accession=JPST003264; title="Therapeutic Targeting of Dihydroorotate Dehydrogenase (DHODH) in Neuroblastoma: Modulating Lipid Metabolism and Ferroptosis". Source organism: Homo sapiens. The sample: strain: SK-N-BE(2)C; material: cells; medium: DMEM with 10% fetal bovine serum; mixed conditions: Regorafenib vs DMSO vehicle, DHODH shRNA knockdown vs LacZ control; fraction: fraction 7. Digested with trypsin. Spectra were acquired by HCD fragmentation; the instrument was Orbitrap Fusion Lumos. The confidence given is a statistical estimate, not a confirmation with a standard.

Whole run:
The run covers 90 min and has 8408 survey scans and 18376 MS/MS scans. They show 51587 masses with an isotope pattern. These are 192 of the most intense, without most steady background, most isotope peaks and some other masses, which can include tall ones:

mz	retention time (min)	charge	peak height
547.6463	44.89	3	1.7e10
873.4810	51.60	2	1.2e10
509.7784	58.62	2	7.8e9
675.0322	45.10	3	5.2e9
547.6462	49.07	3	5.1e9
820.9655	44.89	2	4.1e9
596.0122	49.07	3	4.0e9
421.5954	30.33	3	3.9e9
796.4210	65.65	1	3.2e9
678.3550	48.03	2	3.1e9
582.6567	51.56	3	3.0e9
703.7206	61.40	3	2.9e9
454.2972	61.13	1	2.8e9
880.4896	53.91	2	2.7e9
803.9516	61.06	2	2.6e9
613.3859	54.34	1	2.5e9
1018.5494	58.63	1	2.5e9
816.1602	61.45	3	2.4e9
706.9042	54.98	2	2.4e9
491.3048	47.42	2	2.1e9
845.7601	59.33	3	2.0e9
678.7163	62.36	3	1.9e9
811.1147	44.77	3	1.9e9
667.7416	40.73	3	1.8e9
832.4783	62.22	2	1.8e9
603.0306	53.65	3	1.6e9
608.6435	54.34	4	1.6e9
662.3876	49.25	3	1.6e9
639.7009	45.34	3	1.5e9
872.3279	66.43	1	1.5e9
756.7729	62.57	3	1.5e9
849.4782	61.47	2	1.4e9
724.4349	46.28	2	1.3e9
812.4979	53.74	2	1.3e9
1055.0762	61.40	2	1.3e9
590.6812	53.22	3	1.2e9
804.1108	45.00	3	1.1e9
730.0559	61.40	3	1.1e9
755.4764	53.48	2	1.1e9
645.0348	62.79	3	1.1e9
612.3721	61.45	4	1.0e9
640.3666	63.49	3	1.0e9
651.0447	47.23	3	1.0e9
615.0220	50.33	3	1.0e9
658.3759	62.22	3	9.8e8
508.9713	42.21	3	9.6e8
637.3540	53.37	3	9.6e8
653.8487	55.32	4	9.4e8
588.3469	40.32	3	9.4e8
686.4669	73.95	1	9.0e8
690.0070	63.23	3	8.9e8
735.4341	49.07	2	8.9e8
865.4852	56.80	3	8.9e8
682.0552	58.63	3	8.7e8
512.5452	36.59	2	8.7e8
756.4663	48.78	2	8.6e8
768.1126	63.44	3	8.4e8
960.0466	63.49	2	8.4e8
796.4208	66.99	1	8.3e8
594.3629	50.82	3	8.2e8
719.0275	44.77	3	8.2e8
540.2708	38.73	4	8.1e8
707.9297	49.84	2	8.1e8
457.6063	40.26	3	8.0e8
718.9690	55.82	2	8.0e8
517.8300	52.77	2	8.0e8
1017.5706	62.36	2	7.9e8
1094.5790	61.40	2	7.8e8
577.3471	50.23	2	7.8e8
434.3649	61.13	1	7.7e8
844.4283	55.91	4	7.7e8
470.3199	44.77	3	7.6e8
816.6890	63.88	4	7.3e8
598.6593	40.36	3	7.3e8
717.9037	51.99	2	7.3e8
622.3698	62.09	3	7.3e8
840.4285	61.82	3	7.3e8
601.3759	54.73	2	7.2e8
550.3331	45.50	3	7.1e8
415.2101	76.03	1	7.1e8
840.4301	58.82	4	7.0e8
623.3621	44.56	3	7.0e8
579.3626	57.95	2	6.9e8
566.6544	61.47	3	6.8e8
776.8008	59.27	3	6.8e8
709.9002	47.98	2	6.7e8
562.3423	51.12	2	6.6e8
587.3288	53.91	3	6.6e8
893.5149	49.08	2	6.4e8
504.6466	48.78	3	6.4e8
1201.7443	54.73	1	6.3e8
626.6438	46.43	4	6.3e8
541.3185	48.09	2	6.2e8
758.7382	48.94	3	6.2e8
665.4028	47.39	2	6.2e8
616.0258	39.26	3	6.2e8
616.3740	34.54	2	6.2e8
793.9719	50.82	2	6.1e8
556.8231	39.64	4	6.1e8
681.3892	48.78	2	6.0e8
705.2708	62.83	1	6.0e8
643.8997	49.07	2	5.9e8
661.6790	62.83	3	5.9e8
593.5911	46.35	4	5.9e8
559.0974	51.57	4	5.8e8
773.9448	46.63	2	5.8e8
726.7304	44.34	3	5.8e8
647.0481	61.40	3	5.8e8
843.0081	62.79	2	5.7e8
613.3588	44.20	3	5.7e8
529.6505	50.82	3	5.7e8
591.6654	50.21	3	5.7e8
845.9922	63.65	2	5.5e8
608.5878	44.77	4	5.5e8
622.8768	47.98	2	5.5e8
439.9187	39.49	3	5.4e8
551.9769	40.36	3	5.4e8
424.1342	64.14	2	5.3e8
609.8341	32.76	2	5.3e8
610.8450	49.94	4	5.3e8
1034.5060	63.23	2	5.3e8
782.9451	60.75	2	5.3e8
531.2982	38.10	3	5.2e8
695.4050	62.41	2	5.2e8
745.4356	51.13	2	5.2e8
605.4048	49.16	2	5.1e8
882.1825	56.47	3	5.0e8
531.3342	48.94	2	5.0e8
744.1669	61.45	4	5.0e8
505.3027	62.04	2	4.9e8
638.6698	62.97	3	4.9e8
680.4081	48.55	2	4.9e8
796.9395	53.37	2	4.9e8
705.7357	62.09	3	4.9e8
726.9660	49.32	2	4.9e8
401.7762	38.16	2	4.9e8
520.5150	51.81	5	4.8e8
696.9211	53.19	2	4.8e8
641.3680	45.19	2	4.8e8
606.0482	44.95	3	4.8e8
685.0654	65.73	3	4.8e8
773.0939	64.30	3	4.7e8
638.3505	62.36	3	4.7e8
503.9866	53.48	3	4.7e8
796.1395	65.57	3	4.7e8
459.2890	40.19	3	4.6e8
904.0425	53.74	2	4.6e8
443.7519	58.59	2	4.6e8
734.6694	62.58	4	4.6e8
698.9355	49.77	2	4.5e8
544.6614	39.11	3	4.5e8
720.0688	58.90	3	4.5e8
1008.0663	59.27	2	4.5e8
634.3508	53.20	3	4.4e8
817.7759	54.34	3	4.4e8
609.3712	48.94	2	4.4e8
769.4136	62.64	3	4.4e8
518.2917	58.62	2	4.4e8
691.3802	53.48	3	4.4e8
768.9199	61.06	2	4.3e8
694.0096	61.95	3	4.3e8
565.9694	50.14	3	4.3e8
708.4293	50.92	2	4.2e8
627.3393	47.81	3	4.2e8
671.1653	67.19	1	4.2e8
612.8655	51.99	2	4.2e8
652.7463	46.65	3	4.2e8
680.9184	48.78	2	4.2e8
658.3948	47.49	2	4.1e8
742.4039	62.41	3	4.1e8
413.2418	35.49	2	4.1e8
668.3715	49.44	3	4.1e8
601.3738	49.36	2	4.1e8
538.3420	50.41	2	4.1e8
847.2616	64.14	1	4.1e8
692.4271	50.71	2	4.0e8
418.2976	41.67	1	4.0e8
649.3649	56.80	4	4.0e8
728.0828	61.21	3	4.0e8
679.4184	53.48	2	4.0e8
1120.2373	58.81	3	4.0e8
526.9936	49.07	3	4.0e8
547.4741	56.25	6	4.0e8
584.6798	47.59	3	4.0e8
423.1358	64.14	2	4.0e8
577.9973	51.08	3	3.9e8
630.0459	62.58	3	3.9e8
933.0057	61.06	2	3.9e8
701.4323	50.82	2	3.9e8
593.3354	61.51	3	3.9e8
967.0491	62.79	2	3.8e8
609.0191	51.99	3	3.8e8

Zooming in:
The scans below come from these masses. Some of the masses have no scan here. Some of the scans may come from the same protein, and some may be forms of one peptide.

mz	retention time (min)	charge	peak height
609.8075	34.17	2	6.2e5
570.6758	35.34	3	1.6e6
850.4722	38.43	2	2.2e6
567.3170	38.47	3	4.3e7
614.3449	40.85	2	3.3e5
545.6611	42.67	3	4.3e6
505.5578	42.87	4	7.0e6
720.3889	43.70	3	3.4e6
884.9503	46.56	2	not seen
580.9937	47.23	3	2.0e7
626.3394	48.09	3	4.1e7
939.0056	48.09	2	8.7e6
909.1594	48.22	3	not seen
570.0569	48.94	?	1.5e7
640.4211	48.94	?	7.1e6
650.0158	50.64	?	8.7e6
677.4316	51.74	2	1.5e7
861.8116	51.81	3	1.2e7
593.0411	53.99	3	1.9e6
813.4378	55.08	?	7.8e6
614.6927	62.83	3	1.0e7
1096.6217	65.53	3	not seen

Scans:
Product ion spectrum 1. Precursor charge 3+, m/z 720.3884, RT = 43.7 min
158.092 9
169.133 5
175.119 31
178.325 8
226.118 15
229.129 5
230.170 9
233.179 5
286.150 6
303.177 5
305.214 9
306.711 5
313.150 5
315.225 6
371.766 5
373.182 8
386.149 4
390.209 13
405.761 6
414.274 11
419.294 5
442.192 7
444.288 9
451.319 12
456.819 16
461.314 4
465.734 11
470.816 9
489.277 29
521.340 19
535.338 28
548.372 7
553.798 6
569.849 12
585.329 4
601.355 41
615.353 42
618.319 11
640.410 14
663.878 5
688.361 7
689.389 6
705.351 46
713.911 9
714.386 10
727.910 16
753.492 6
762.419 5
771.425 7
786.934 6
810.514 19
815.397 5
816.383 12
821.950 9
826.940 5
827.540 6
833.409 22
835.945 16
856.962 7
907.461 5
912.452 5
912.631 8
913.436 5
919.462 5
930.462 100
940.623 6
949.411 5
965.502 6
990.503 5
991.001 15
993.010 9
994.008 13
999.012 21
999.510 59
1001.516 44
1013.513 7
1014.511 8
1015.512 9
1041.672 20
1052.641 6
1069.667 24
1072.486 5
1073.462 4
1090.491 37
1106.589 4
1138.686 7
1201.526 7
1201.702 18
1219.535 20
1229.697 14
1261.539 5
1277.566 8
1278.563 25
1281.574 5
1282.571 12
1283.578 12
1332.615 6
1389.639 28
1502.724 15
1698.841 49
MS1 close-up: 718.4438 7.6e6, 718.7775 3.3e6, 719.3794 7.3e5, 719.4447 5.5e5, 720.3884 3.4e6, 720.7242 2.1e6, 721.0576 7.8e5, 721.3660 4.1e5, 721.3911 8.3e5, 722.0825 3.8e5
Likeliest peptide: (+304.21)-RPVLGLEC(+57.02)PQSEVSGAR [99%]
Fragment ions: 930.462 y(9) | 1698.841 y(16) | 705.351 y(7) | 615.353 b(8) 2+ | 1090.491 y(10) | 175.119 y(1) | 489.277 y(5) | 1389.639 y(13) | 535.338 b(7) 2+ | 1069.667 b(7) | 833.409 y(8) | 1041.672 a(7) | 1219.535 y(11) | 810.514 b(5)-NH3 | 1201.702 a(8) | 727.910 b(10) 2+ | 835.945 b(12) 2+ | 226.118 internal PQ | 1502.724 y(14) | 640.410 b(3)-NH3 | 1229.697 b(8) | 390.209 y(4) | 816.383 y(8)-NH3 | 618.319 y(6) | 465.734 y(9) 2+ | 414.274 b(5) 2+ | 714.386 p-H2O 3+ | 158.092 y(1)-NH3 | 305.214 intact tag | 470.816 b(6) 2+ | 373.182 y(4)-NH3 | 912.631 a(6) | 771.425 b(11) 2+ | 1201.526 y(11)-H2O | 442.192 internal PQSE | 1052.641 b(7)-NH3 | 753.492 b(4)-NH3 | 940.623 b(6) | 1332.615 y(12) | 827.540 b(5) | 286.150 y(3)-NH3 | 405.761 b(5)-NH3 2+ | 826.940 b(12)-H2O 2+ | 663.878 b(9) 2+ | 815.397 y(8)-H2O | 913.436 y(9)-NH3 | 1072.486 y(10)-H2O | 313.150 internal PQS | 229.129 y(2)-NH3 | 762.419 b(11)-H2O 2+ | 303.177 y(3) | 912.452 y(9)-H2O | 461.314 b(1) | 386.149 internal C(+57.02)PQ | 1073.462 y(10)-NH3

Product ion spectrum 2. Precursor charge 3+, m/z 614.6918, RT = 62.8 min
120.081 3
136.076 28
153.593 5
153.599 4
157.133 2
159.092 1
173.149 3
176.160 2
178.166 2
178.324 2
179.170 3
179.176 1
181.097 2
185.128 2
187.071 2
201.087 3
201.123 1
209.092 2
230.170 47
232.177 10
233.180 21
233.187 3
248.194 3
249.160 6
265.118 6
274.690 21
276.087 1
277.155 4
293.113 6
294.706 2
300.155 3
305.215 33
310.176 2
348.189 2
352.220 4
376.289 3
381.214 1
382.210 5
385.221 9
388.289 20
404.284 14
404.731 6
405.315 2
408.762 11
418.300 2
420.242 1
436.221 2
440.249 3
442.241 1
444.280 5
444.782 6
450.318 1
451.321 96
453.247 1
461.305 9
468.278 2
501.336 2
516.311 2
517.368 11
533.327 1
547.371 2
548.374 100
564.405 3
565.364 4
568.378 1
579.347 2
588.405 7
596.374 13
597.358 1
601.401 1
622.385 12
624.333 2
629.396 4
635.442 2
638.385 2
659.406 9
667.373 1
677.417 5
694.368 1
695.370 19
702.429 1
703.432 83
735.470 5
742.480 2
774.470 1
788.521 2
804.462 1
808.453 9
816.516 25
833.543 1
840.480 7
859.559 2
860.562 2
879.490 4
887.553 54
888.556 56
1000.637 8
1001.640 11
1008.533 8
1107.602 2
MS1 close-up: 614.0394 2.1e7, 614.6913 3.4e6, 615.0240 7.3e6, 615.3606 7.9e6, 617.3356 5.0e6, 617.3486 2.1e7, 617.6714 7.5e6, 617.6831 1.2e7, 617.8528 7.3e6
Likeliest peptide: (+304.21)-DFGAIAEVIGNK(+304.21) [99%]
Fragment ions: 451.321 y(1) | 305.215 intact tag | 695.370 b(4) | 622.385 y(3) | 808.453 b(5) | 1008.533 b(7) | 735.470 y(4) | 565.364 y(2) | 879.490 b(6) | 120.081 immonium F | 624.333 b(3) | 638.385 y(10) 2+ | 1107.602 b(8) | 420.242 b(1) | 667.373 a(4)
Likely also present: (+304.21)-VLADLAIYEPK(+304.21) (3+, m/z 614.04): 517.368 b(2) | 548.374 y(2) | 588.405 b(3) | 677.417 y(3) | 703.432 b(4) | 816.516 b(5) | 840.480 y(4) | 887.553 b(6) | 1000.637 b(7)

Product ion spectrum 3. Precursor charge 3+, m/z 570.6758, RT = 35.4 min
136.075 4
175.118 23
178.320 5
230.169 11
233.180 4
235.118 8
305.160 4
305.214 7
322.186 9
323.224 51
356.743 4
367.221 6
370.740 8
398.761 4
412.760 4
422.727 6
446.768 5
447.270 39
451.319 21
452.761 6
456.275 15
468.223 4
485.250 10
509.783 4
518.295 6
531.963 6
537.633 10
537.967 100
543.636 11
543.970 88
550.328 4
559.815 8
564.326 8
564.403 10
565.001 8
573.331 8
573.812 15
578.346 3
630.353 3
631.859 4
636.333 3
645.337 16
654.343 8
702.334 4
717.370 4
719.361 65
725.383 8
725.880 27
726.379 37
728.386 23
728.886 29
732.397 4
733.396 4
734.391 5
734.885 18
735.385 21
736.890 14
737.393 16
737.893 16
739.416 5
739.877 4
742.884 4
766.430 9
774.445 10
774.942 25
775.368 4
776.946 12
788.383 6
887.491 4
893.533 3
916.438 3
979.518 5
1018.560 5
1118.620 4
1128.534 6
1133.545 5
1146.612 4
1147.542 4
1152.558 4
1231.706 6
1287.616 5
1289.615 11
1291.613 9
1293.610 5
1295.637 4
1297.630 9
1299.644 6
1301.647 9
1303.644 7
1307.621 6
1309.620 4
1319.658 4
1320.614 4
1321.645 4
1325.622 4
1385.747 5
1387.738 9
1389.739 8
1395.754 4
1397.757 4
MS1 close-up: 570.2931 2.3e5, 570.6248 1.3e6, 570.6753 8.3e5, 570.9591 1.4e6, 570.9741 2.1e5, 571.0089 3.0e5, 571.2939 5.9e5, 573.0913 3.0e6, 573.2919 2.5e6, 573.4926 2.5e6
Likeliest peptide: (+304.21)-RGSIGENQIK(+304.21) [90%]
Fragment ions: 451.319 y(1) | 573.812 b(8) 2+ | 564.403 y(2) | 565.001 p-NH3 3+ | 305.214 intact tag | 452.761 b(6) 2+ | 1018.560 b(7) | 1118.620 a(8) | 1146.612 b(8) | 509.783 b(7) 2+ | 887.491 b(6)-NH3 | 630.353 b(9) 2+

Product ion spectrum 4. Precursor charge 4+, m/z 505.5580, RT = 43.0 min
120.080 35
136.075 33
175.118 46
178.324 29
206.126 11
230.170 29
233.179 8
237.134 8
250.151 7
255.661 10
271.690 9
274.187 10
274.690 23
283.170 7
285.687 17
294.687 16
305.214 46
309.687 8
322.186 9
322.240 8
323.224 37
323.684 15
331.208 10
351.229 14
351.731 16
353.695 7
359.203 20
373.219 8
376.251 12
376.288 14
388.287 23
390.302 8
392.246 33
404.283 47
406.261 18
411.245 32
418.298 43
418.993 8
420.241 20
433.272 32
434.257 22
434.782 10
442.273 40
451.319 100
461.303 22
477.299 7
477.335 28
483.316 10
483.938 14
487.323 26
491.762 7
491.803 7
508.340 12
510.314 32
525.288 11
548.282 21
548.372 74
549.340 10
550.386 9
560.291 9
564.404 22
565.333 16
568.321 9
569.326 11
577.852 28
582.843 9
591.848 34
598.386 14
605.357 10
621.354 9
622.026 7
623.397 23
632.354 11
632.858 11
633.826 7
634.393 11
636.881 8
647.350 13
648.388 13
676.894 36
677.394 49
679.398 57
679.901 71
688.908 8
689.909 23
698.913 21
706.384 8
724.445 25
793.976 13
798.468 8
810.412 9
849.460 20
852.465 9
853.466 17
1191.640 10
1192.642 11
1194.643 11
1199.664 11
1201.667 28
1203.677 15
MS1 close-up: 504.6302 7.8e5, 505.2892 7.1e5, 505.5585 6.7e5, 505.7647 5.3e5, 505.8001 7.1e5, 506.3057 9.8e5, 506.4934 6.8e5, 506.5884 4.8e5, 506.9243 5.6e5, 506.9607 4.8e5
Likeliest peptide: (+304.21)-QPLARPNTLTLVHVR [99%]
Fragment ions: 679.901 y(12)-H2O 2+ | 175.118 y(1) | 305.214 intact tag | 591.848 b(8) 2+ | 433.272 b(1) | 411.245 y(3) | 510.314 y(4) | 724.445 y(6) | 623.397 y(5) | 689.909 b(10)-H2O 2+ | 698.913 b(10) 2+ | 793.976 y(14) 2+ | 648.388 b(9) 2+ | 206.126 y(3) 2+ | 255.661 y(4) 2+ | 274.187 y(2) | 582.843 b(8)-H2O 2+ | 688.908 y(12) 2+

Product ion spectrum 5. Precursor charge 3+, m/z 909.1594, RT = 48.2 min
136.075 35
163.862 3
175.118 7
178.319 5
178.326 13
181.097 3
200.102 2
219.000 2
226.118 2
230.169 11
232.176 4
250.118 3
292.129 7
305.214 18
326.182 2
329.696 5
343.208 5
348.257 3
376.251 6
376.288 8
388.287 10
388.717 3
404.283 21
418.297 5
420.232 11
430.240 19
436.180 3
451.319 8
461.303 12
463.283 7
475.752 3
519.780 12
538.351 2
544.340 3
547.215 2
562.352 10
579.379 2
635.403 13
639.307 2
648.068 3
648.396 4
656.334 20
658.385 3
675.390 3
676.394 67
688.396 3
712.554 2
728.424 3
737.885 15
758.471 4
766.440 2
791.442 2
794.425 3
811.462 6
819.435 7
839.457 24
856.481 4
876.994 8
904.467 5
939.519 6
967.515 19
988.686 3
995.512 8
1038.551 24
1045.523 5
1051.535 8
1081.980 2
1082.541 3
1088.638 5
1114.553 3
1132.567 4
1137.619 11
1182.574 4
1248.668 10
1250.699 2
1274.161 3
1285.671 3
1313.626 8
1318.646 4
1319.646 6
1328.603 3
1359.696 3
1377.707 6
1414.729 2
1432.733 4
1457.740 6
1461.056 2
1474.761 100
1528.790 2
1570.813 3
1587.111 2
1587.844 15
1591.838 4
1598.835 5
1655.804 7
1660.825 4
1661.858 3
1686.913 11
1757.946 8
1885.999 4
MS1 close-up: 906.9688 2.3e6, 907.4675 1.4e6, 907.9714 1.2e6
Likeliest peptide: (+304.21)-VGTNYQAVIPEC(+57.02)K(+304.21)PESPAR via the M+1 peak [99%]
Fragment ions: 1474.761 y(10) | 676.394 b(4) | 136.075 immonium Y | 839.457 b(5) | 1038.551 b(7) | 404.283 b(1) | 656.334 y(6) | 430.240 y(4) | 967.515 b(6) | 305.214 intact tag | 737.885 y(10) 2+ | 1587.844 y(11) | 461.303 b(2) | 1137.619 b(8) | 1686.913 y(12) | 1248.668 y(8) | 562.352 b(3) | 376.288 a(1) | 1757.946 y(13) | 819.435 internal PEC(+57.02)K(+304.21) | 292.129 internal YQ | 175.118 y(1) | 1377.707 y(9) | 1457.740 y(10)-NH3 | 939.519 a(6) | 811.462 a(5) | 343.208 y(3) | 1088.638 y(7) | 1045.523 internal PEC(+57.02)K(+304.21)PE | 648.396 a(4) | 1885.999 y(14) | 658.385 b(4)-H2O | 1570.813 y(11)-NH3 | 544.340 b(3)-H2O | 1359.696 y(9)-H2O | 794.425 y(11) 2+ | 436.180 internal GTNY | 1250.699 b(9) | 639.307 y(6)-NH3 | 200.102 internal QA | 326.182 y(3)-NH3

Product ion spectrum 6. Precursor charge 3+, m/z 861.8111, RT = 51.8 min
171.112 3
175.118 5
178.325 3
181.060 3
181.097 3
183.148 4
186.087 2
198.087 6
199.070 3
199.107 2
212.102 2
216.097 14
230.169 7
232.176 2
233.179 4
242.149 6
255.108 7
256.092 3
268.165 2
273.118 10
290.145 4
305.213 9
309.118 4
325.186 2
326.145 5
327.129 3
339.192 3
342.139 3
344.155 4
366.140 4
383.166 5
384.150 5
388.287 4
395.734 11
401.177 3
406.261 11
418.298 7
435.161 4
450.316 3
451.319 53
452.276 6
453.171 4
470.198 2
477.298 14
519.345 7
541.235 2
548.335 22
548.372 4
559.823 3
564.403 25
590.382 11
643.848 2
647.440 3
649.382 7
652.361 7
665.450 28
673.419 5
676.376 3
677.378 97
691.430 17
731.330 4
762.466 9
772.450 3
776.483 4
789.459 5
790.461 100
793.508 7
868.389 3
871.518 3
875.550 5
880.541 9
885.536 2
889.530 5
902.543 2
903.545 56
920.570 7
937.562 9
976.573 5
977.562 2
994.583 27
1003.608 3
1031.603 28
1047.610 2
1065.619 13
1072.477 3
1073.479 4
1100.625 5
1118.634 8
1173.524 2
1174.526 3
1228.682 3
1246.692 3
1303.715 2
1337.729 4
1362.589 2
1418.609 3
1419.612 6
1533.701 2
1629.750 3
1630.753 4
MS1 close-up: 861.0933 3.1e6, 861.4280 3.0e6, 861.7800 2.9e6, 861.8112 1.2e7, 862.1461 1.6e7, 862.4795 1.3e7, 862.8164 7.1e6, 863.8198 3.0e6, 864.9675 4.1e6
Likeliest peptide: (+304.21)-TAAELLQSQGSQAGGSQTLK(+304.21) [99%]
Fragment ions: 790.461 b(5) | 677.378 b(4) | 903.545 b(6) | 451.319 y(1) | 665.450 y(3) | 1031.603 b(7) | 994.583 y(7) | 564.403 y(2) | 548.335 b(3) | 216.097 internal QS | 477.298 b(2) | 1065.619 y(8) | 406.261 b(1) | 273.118 internal SQG | 305.213 intact tag | 880.541 y(5) | 937.562 y(6) | 762.466 a(5) | 1118.634 b(8) | 649.382 a(4) | 793.508 y(4) | 255.108 internal SQG-H2O | 242.149 internal LQ | 198.087 internal QS-H2O | 1100.625 b(8)-H2O | 326.145 internal QSQ-H2O | 976.573 y(7)-H2O | 875.550 a(6) | 344.155 internal QSQ | 776.483 y(4)-NH3 | 1337.729 y(11) | 401.177 internal QSQG | 1246.692 b(9) | 1003.608 a(7) | 1228.682 b(9)-H2O | 772.450 b(5)-H2O | 647.440 y(3)-H2O | 1047.610 y(8)-H2O | 1303.715 b(10) | 186.087 internal QG | 885.536 b(6)-H2O | 977.562 y(7)-NH3

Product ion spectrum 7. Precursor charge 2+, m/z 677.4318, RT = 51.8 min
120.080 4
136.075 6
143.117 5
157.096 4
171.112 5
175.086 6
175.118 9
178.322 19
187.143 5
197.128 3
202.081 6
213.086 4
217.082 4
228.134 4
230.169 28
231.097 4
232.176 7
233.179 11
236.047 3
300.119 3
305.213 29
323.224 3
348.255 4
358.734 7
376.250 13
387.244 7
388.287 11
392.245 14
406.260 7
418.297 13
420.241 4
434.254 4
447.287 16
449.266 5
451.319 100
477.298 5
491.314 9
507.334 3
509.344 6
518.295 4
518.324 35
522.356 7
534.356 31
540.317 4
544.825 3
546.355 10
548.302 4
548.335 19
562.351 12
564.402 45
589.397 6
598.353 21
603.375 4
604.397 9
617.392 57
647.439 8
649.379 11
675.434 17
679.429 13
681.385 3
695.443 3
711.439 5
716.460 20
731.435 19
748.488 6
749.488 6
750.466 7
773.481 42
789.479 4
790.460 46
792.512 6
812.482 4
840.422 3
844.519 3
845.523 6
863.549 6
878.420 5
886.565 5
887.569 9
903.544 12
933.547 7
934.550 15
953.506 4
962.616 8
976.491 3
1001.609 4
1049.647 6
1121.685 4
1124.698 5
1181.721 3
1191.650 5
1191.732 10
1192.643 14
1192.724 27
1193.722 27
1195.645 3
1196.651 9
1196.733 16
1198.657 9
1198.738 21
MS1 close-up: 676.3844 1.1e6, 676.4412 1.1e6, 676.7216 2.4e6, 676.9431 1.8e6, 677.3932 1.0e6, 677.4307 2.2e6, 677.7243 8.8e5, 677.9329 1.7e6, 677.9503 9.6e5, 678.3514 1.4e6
Likeliest peptide: (+304.21)-SVLADIK(+304.21) [50%] / (+304.21)-SGIIDLK(+304.21) [45%]
Different peptides fit this precursor.
Fragment ions under the best match: 451.319 y(1) | 790.460 b(5) | 564.402 y(2) | 305.213 intact tag | 675.434 b(4) | 392.245 b(1) | 679.429 y(3) | 903.544 b(6) | 491.314 b(2) | 604.397 b(3) | 647.439 a(4) | 962.616 y(6) | 750.466 y(4) | 863.549 y(5)

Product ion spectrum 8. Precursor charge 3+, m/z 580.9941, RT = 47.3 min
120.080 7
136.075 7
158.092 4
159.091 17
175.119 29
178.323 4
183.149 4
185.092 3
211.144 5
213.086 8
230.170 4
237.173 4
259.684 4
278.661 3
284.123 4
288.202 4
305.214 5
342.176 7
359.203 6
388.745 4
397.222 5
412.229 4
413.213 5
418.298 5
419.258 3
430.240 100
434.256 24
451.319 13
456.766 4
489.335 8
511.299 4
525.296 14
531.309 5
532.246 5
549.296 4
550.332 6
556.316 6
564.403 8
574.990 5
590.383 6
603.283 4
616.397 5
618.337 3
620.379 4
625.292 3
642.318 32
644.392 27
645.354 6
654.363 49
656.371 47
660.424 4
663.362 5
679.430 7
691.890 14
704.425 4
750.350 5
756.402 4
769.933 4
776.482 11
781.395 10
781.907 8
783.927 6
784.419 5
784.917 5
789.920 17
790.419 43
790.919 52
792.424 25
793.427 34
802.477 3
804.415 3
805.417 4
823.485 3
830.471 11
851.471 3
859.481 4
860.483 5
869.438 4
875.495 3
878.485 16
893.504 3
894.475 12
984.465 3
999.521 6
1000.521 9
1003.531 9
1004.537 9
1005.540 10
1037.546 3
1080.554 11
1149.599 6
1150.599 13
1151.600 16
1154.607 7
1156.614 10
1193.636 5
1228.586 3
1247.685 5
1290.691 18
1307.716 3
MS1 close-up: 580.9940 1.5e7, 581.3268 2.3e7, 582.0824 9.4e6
Likeliest peptide: (+304.21)-EPLWIRPDAPSR [99%]
Fragment ions: 430.240 y(4) | 654.363 y(11) 2+ | 656.371 b(8) 2+ | 642.318 y(6) | 175.119 y(1) | 644.392 b(3) | 434.256 b(1) | 1290.691 y(11)-NH3 | 159.091 immonium W | 691.890 b(9) 2+ | 894.475 y(8)-NH3 | 1080.554 y(9)-NH3 | 830.471 b(4) | 781.395 y(7)-NH3 | 213.086 internal PD | 342.176 y(3)-NH3 | 645.354 y(11)-H2O 2+ | 550.332 b(6) 2+ | 359.203 y(3) | 783.927 b(11) 2+ | 397.222 internal PLW | 1193.636 y(10)-NH3 | 574.990 p-H2O 3+ | 305.214 intact tag | 616.397 a(3) | 211.144 internal PL | 413.213 y(4)-NH3 | 531.309 b(2) | 158.092 y(1)-NH3 | 183.149 internal PL-CO | 412.229 y(4)-H2O | 284.123 internal PDA | 549.296 y(9) 2+ | 1307.716 y(11) | 802.477 a(4) | 185.092 internal PS | 625.292 y(6)-NH3

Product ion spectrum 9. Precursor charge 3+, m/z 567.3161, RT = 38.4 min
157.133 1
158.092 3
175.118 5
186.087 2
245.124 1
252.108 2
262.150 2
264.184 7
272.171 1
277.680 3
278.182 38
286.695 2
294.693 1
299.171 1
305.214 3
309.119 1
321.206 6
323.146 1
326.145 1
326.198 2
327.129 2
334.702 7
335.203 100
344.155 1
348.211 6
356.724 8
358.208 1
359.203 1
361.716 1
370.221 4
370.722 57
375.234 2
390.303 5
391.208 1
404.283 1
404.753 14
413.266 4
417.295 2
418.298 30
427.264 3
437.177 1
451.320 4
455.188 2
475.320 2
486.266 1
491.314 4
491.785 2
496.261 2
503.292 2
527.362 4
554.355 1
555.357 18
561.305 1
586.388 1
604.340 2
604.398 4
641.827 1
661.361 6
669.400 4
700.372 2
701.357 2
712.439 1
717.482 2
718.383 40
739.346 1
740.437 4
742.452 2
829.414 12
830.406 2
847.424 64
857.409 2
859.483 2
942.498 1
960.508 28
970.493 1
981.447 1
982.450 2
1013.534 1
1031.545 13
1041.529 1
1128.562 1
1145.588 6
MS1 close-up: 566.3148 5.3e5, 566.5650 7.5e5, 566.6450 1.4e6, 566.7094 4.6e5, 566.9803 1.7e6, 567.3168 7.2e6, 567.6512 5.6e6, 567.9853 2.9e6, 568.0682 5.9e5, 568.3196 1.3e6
Likeliest peptide: (+304.21)-LHNAIEGGTQLSR [99%]
Fragment ions: 335.203 b(3) 2+ | 847.424 y(8) | 370.722 b(4) 2+ | 718.383 y(7) | 278.182 b(2) 2+ | 418.298 b(1) | 960.508 y(9) | 555.357 b(2) | 1031.545 y(10) | 829.414 y(8)-H2O | 1145.588 y(11) | 661.361 y(6) | 175.118 y(1) | 390.303 a(1) | 527.362 a(2) | 740.437 b(4) | 669.400 b(3) | 158.092 y(1)-NH3 | 305.214 intact tag | 427.264 b(5) 2+ | 186.087 internal NA | 375.234 y(3) | 503.292 y(4) | 262.150 y(2) | 830.406 y(8)-NH3 | 252.108 internal HN | 604.340 y(5) | 326.198 b(3)-H2O 2+ | 700.372 y(7)-H2O | 701.357 y(7)-NH3 | 491.785 b(6) 2+ | 942.498 y(9)-H2O | 361.716 b(4)-H2O 2+ | 323.146 internal HNA | 712.439 a(4) | 344.155 internal GGTQ | 1128.562 y(11)-NH3 | 245.124 y(2)-NH3 | 486.266 y(4)-NH3 | 358.208 y(3)-NH3 | 299.171 internal NAI | 641.827 y(12) 2+ | 1013.534 y(10)-H2O

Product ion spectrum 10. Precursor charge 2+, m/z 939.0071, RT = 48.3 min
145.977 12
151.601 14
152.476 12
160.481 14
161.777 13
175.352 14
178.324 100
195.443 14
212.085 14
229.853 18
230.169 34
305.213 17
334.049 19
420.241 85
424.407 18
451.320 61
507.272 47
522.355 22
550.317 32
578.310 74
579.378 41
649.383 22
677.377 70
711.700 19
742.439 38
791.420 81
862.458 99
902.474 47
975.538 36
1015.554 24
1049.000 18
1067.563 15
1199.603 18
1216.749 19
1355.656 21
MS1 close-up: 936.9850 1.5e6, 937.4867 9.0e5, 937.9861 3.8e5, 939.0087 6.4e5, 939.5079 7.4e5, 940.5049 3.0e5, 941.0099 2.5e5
Likeliest peptide: (+304.21)-DSAVNAIC(+57.02)YGAK(+304.21) [99%]
Fragment ions: 862.458 b(6) | 420.241 b(1) | 791.420 b(5) | 578.310 b(3) | 677.377 b(4) | 451.320 y(1) | 902.474 y(5) | 507.272 b(2) | 579.378 y(3) | 742.439 y(4) | 975.538 b(7) | 550.317 a(3) | 1015.554 y(6) | 522.355 y(2) | 649.383 a(4) | 1355.656 b(10) | 305.213 intact tag

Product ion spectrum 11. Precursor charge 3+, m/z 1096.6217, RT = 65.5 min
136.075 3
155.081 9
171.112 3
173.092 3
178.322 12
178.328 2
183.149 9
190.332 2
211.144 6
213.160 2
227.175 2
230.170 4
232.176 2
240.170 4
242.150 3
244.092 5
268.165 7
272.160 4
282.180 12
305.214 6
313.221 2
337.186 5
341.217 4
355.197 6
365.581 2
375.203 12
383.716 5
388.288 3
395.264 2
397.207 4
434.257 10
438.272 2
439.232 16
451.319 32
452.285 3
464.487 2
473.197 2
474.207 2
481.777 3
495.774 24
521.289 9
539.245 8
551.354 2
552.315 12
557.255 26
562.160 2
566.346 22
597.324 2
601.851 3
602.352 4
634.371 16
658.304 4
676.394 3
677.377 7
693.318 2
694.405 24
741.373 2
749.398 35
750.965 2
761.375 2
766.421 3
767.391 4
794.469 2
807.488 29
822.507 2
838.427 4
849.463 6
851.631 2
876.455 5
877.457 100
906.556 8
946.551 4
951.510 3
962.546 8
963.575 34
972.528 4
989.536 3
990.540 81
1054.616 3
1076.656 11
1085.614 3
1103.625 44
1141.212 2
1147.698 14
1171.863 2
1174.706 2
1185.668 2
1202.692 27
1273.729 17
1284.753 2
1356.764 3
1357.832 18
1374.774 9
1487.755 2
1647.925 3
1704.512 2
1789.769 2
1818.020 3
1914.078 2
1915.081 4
Likeliest peptide: (+304.21)-ESLDQIIVATPGLSSDPIALGVLQDK(+304.21) [99%]
Fragment ions: 877.457 b(5) | 990.540 b(6) | 1103.625 b(7) | 749.398 b(4) | 963.575 y(6) | 451.319 y(1) | 807.488 y(4) | 1202.692 b(8) | 557.255 internal PGLSSD | 694.405 y(3) | 566.346 y(2) | 1357.832 y(10) | 1273.729 b(9) | 634.371 b(3) | 1147.698 y(8) | 282.180 internal PIA | 1076.656 y(7) | 434.257 b(1) | 183.149 internal PI-CO | 155.081 internal PG | 521.289 b(2) | 1374.774 b(10) | 962.546 a(6) | 906.556 y(5) | 268.165 internal PGL | 677.377 y(3)-NH3 | 355.197 internal PGLS | 211.144 internal PI | 305.214 intact tag | 849.463 a(5) | 244.092 internal DQ | 1915.081 y(16) isotope | 272.160 internal VAT | 397.207 internal DPIA | 341.217 internal VLQ | 946.551 y(6)-NH3 | 972.528 b(6)-H2O | 452.285 internal PIALG | 242.150 internal QI | 1085.614 b(7)-H2O | 676.394 y(3)-H2O | 173.092 internal AT | 171.112 internal VA | 1356.764 b(10)-H2O | 1914.078 y(16) | 395.264 internal PIAL | 1185.668 b(8)-NH3 | 551.354 internal PIALGV | 213.160 internal IV | 227.175 internal II

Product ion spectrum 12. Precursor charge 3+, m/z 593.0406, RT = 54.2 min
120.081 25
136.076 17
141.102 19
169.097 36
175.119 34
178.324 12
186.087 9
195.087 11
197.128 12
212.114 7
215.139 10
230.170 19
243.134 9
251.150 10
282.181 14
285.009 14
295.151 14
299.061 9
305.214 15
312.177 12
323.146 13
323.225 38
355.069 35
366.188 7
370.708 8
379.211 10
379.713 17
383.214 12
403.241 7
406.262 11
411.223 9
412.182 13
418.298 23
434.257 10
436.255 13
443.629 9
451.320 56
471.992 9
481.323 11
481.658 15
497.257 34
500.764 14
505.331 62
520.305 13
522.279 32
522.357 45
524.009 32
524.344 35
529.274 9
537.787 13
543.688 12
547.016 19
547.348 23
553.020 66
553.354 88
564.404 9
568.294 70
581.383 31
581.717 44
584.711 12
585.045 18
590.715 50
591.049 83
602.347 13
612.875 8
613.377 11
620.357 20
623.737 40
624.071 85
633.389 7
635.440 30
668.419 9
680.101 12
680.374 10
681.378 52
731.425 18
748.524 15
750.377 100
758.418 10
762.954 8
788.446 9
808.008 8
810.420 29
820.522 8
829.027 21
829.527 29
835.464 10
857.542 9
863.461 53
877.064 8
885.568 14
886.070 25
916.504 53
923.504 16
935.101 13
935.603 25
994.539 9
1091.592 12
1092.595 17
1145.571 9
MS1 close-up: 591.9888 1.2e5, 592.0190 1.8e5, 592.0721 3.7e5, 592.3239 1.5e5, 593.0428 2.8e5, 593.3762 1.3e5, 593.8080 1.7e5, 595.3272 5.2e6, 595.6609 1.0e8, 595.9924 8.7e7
Likeliest peptide: (+304.21)-TVPEGQIILAK(+304.21) [90%]
Fragment ions: 505.331 b(2) | 451.320 y(1) | 916.504 b(6) | 522.357 y(2) | 635.440 y(3) | 731.425 b(4) | 305.214 intact tag | 748.524 y(4) | 406.262 b(1) | 788.446 b(5)

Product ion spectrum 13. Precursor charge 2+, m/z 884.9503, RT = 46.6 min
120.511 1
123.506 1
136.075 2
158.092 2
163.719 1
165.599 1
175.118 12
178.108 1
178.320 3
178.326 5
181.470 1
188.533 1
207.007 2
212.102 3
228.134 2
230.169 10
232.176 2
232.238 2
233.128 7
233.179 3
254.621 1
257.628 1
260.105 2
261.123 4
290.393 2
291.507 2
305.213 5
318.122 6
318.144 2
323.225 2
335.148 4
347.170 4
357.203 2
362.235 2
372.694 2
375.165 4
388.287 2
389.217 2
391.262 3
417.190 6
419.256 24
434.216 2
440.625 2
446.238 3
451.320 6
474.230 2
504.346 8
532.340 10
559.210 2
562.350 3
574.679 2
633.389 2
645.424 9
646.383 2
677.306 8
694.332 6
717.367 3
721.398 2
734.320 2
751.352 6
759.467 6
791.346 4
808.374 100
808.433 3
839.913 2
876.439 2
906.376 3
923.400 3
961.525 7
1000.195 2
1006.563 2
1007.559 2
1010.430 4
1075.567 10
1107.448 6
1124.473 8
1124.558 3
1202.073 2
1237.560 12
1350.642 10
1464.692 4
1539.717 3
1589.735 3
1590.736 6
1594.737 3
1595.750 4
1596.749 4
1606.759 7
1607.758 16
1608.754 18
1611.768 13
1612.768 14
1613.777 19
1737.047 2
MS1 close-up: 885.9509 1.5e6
Likeliest peptide: (+304.21)-NIINSDGGPYVC(+57.02)R [99%]
Fragment ions: 808.374 y(7) | 419.256 b(1) | 175.118 y(1) | 1237.560 y(11) | 1075.567 b(8) | 532.340 b(2) | 1350.642 y(12) | 645.424 b(3) | 1124.473 y(10) | 504.346 a(2) | 677.306 y(5)-NH3 | 961.525 b(6) | 233.128 internal PY-CO | 318.122 y(2)-NH3 | 694.332 y(5) | 417.190 y(3)-NH3 | 759.467 b(4) | 751.352 y(6) | 1107.448 y(10)-NH3 | 305.213 intact tag | 1010.430 y(9) | 791.346 y(7)-NH3 | 375.165 internal GGPY | 335.148 y(2) | 261.123 internal PY | 212.102 internal GGP | 906.376 y(8)-NH3 | 923.400 y(8) | 391.262 a(1) | 136.075 immonium Y | 260.105 internal VC(+57.02) | 318.144 internal GPY | 876.439 p-NH3 2+ | 434.216 y(3) | 734.320 y(6)-NH3 | 228.134 internal IN | 158.092 y(1)-NH3

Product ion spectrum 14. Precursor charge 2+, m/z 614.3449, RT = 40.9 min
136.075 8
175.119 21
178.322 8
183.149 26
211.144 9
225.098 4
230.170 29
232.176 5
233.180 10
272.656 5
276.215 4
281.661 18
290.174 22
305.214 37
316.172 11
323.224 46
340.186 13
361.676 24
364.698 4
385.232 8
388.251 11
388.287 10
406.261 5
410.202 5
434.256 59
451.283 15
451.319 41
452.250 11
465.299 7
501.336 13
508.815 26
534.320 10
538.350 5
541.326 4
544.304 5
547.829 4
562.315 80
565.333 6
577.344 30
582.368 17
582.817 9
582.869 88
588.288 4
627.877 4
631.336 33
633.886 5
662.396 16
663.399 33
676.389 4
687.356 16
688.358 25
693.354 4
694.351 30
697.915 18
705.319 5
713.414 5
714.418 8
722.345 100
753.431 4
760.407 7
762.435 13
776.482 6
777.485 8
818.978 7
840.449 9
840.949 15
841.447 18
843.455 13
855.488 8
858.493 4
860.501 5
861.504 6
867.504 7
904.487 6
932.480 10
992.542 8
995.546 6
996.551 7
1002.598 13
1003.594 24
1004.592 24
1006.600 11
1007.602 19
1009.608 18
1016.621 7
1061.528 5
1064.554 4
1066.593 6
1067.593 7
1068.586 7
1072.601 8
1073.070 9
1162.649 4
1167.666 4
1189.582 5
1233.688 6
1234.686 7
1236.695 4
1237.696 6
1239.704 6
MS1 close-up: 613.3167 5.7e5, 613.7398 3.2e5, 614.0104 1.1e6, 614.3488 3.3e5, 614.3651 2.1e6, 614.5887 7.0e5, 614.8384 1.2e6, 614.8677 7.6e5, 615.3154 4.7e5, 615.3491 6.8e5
Likeliest peptide: unknown

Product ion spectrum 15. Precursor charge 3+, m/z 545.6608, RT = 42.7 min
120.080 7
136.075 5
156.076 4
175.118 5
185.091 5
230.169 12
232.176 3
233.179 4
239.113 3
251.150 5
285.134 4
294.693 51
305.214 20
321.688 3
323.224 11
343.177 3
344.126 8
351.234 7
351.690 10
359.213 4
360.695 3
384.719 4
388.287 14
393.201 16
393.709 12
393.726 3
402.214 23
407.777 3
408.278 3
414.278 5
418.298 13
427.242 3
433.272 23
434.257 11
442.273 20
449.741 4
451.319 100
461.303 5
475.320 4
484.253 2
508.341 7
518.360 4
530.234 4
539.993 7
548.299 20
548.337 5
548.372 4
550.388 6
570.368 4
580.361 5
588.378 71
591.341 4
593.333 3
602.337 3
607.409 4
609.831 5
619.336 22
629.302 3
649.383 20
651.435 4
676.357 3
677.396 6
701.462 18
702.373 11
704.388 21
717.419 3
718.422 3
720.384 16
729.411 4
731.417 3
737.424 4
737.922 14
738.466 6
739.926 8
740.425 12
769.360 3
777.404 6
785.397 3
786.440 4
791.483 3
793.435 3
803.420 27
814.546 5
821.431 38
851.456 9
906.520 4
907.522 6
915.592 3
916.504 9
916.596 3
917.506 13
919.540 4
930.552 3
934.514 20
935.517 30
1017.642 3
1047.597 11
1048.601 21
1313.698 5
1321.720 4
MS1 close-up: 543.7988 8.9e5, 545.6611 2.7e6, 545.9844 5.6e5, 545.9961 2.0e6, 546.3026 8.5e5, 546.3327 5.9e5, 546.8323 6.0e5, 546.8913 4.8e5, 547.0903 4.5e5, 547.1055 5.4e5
Likeliest peptide: (+304.21)-ENATTLLHK(+304.21) [99%]
Fragment ions: 451.319 y(1) | 588.378 y(2) | 294.693 y(2) 2+ | 821.431 b(5) | 803.420 b(5)-H2O | 619.336 b(3) | 305.214 intact tag | 934.514 b(6) | 548.299 b(2) | 701.462 y(3) | 720.384 b(4) | 434.257 b(1) | 702.373 b(4)-H2O | 1047.597 b(7) | 916.504 b(6)-H2O | 351.234 y(3) 2+ | 251.150 internal LH | 814.546 y(4) | 906.520 a(6) | 591.341 a(3) | 570.368 y(2)-H2O | 916.596 y(5) isotope | 915.592 y(5) | 793.435 a(5) | 407.777 y(4) 2+

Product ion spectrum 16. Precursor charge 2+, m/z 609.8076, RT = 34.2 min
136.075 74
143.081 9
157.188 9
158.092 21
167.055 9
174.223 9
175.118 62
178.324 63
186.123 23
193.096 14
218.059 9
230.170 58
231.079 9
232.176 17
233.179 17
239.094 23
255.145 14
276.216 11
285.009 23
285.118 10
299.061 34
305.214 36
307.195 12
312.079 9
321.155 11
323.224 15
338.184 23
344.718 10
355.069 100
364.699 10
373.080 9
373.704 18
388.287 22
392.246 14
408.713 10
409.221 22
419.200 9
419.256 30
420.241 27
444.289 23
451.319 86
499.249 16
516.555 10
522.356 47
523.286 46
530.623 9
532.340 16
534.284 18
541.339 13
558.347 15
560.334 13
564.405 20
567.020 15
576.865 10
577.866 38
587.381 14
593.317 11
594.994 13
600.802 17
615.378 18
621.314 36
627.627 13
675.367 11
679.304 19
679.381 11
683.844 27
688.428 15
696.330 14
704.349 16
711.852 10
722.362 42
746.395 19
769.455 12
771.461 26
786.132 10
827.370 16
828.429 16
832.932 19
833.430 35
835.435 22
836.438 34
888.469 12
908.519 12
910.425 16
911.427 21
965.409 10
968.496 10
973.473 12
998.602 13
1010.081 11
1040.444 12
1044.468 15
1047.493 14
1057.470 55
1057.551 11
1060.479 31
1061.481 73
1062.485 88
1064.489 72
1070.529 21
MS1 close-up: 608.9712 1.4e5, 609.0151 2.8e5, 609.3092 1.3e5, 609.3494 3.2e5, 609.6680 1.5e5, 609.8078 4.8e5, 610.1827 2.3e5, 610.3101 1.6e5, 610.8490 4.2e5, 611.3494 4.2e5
Likeliest peptide: (+304.21)-SMPSSSYR [85%]
Fragment ions: 136.075 immonium Y | 175.118 y(1) | 523.286 b(2) | 305.214 intact tag | 338.184 y(2) | 158.092 y(1)-NH3 | 679.304 y(6)-NH3 | 600.802 p-H2O 2+ | 827.370 y(7) | 392.246 b(1) | 696.330 y(6) | 321.155 y(2)-NH3

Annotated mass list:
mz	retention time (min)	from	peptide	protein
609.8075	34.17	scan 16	(+304.21)-SMPSSSYR	UBL7
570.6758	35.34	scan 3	(+304.21)-RGSIGENQIK(+304.21)	CALD1
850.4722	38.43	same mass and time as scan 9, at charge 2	(+304.21)-LHNAIEGGTQLSR	DKC1
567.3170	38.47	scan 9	(+304.21)-LHNAIEGGTQLSR	DKC1
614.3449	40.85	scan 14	unlabelled	-
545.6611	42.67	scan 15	(+304.21)-ENATTLLHK(+304.21)	KNTC1
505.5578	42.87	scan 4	(+304.21)-QPLARPNTLTLVHVR	NUP155
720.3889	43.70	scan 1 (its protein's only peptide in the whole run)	(+304.21)-RPVLGLEC(+57.02)PQSEVSGAR	SMUG1 (rests on one peptide)
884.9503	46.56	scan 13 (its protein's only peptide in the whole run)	(+304.21)-NIINSDGGPYVC(+57.02)R	NCAM2 (rests on one peptide)
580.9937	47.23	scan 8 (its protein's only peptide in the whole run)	(+304.21)-EPLWIRPDAPSR	CBS (rests on one peptide)
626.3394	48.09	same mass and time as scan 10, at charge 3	(+304.21)-DSAVNAIC(+57.02)YGAK(+304.21)	DKC1
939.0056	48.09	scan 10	(+304.21)-DSAVNAIC(+57.02)YGAK(+304.21)	DKC1
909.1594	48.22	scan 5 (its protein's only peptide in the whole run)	(+304.21)-VGTNYQAVIPEC(+57.02)K(+304.21)PESPAR via the M+1 peak	RCOR2 (rests on one peptide)
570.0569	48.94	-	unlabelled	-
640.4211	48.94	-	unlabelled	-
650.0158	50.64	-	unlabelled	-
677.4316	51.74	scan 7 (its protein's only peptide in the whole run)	(+304.21)-SVLADIK(+304.21) (uncertain)	ATRX, if the peptide is right (rests on one peptide)
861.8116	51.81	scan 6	(+304.21)-TAAELLQSQGSQAGGSQTLK(+304.21)	SEPTIN6
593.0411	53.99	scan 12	(+304.21)-TVPEGQIILAK(+304.21)	KNTC1
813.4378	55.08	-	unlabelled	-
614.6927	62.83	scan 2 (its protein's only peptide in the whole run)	(+304.21)-DFGAIAEVIGNK(+304.21)	RCOR2 (rests on one peptide)
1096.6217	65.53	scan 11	(+304.21)-ESLDQIIVATPGLSSDPIALGVLQDK(+304.21)	UBL7

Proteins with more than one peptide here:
- Scans 2 and 5: 2 peptides of REST corepressor 2 (RCOR2, Q8IZ40). These scans cover residues 48-66 and 350-361 of its 523 residues.
- Scans 9 and 10: 2 peptides of H/ACA ribonucleoprotein complex subunit DKC1 (DKC1, O60832). These scans cover residues 159-171 and 303-314 of its 514 residues.
- Scans 11 and 16: 2 peptides of Ubiquitin-like protein 7 (UBL7, Q96S82). These scans cover residues 138-163 and 211-218 of its 380 residues.
- Scans 12 and 15: 2 peptides of Kinetochore-associated protein 1 (KNTC1, P50748). These scans cover residues 615-625 and 1325-1333 of its 2209 residues.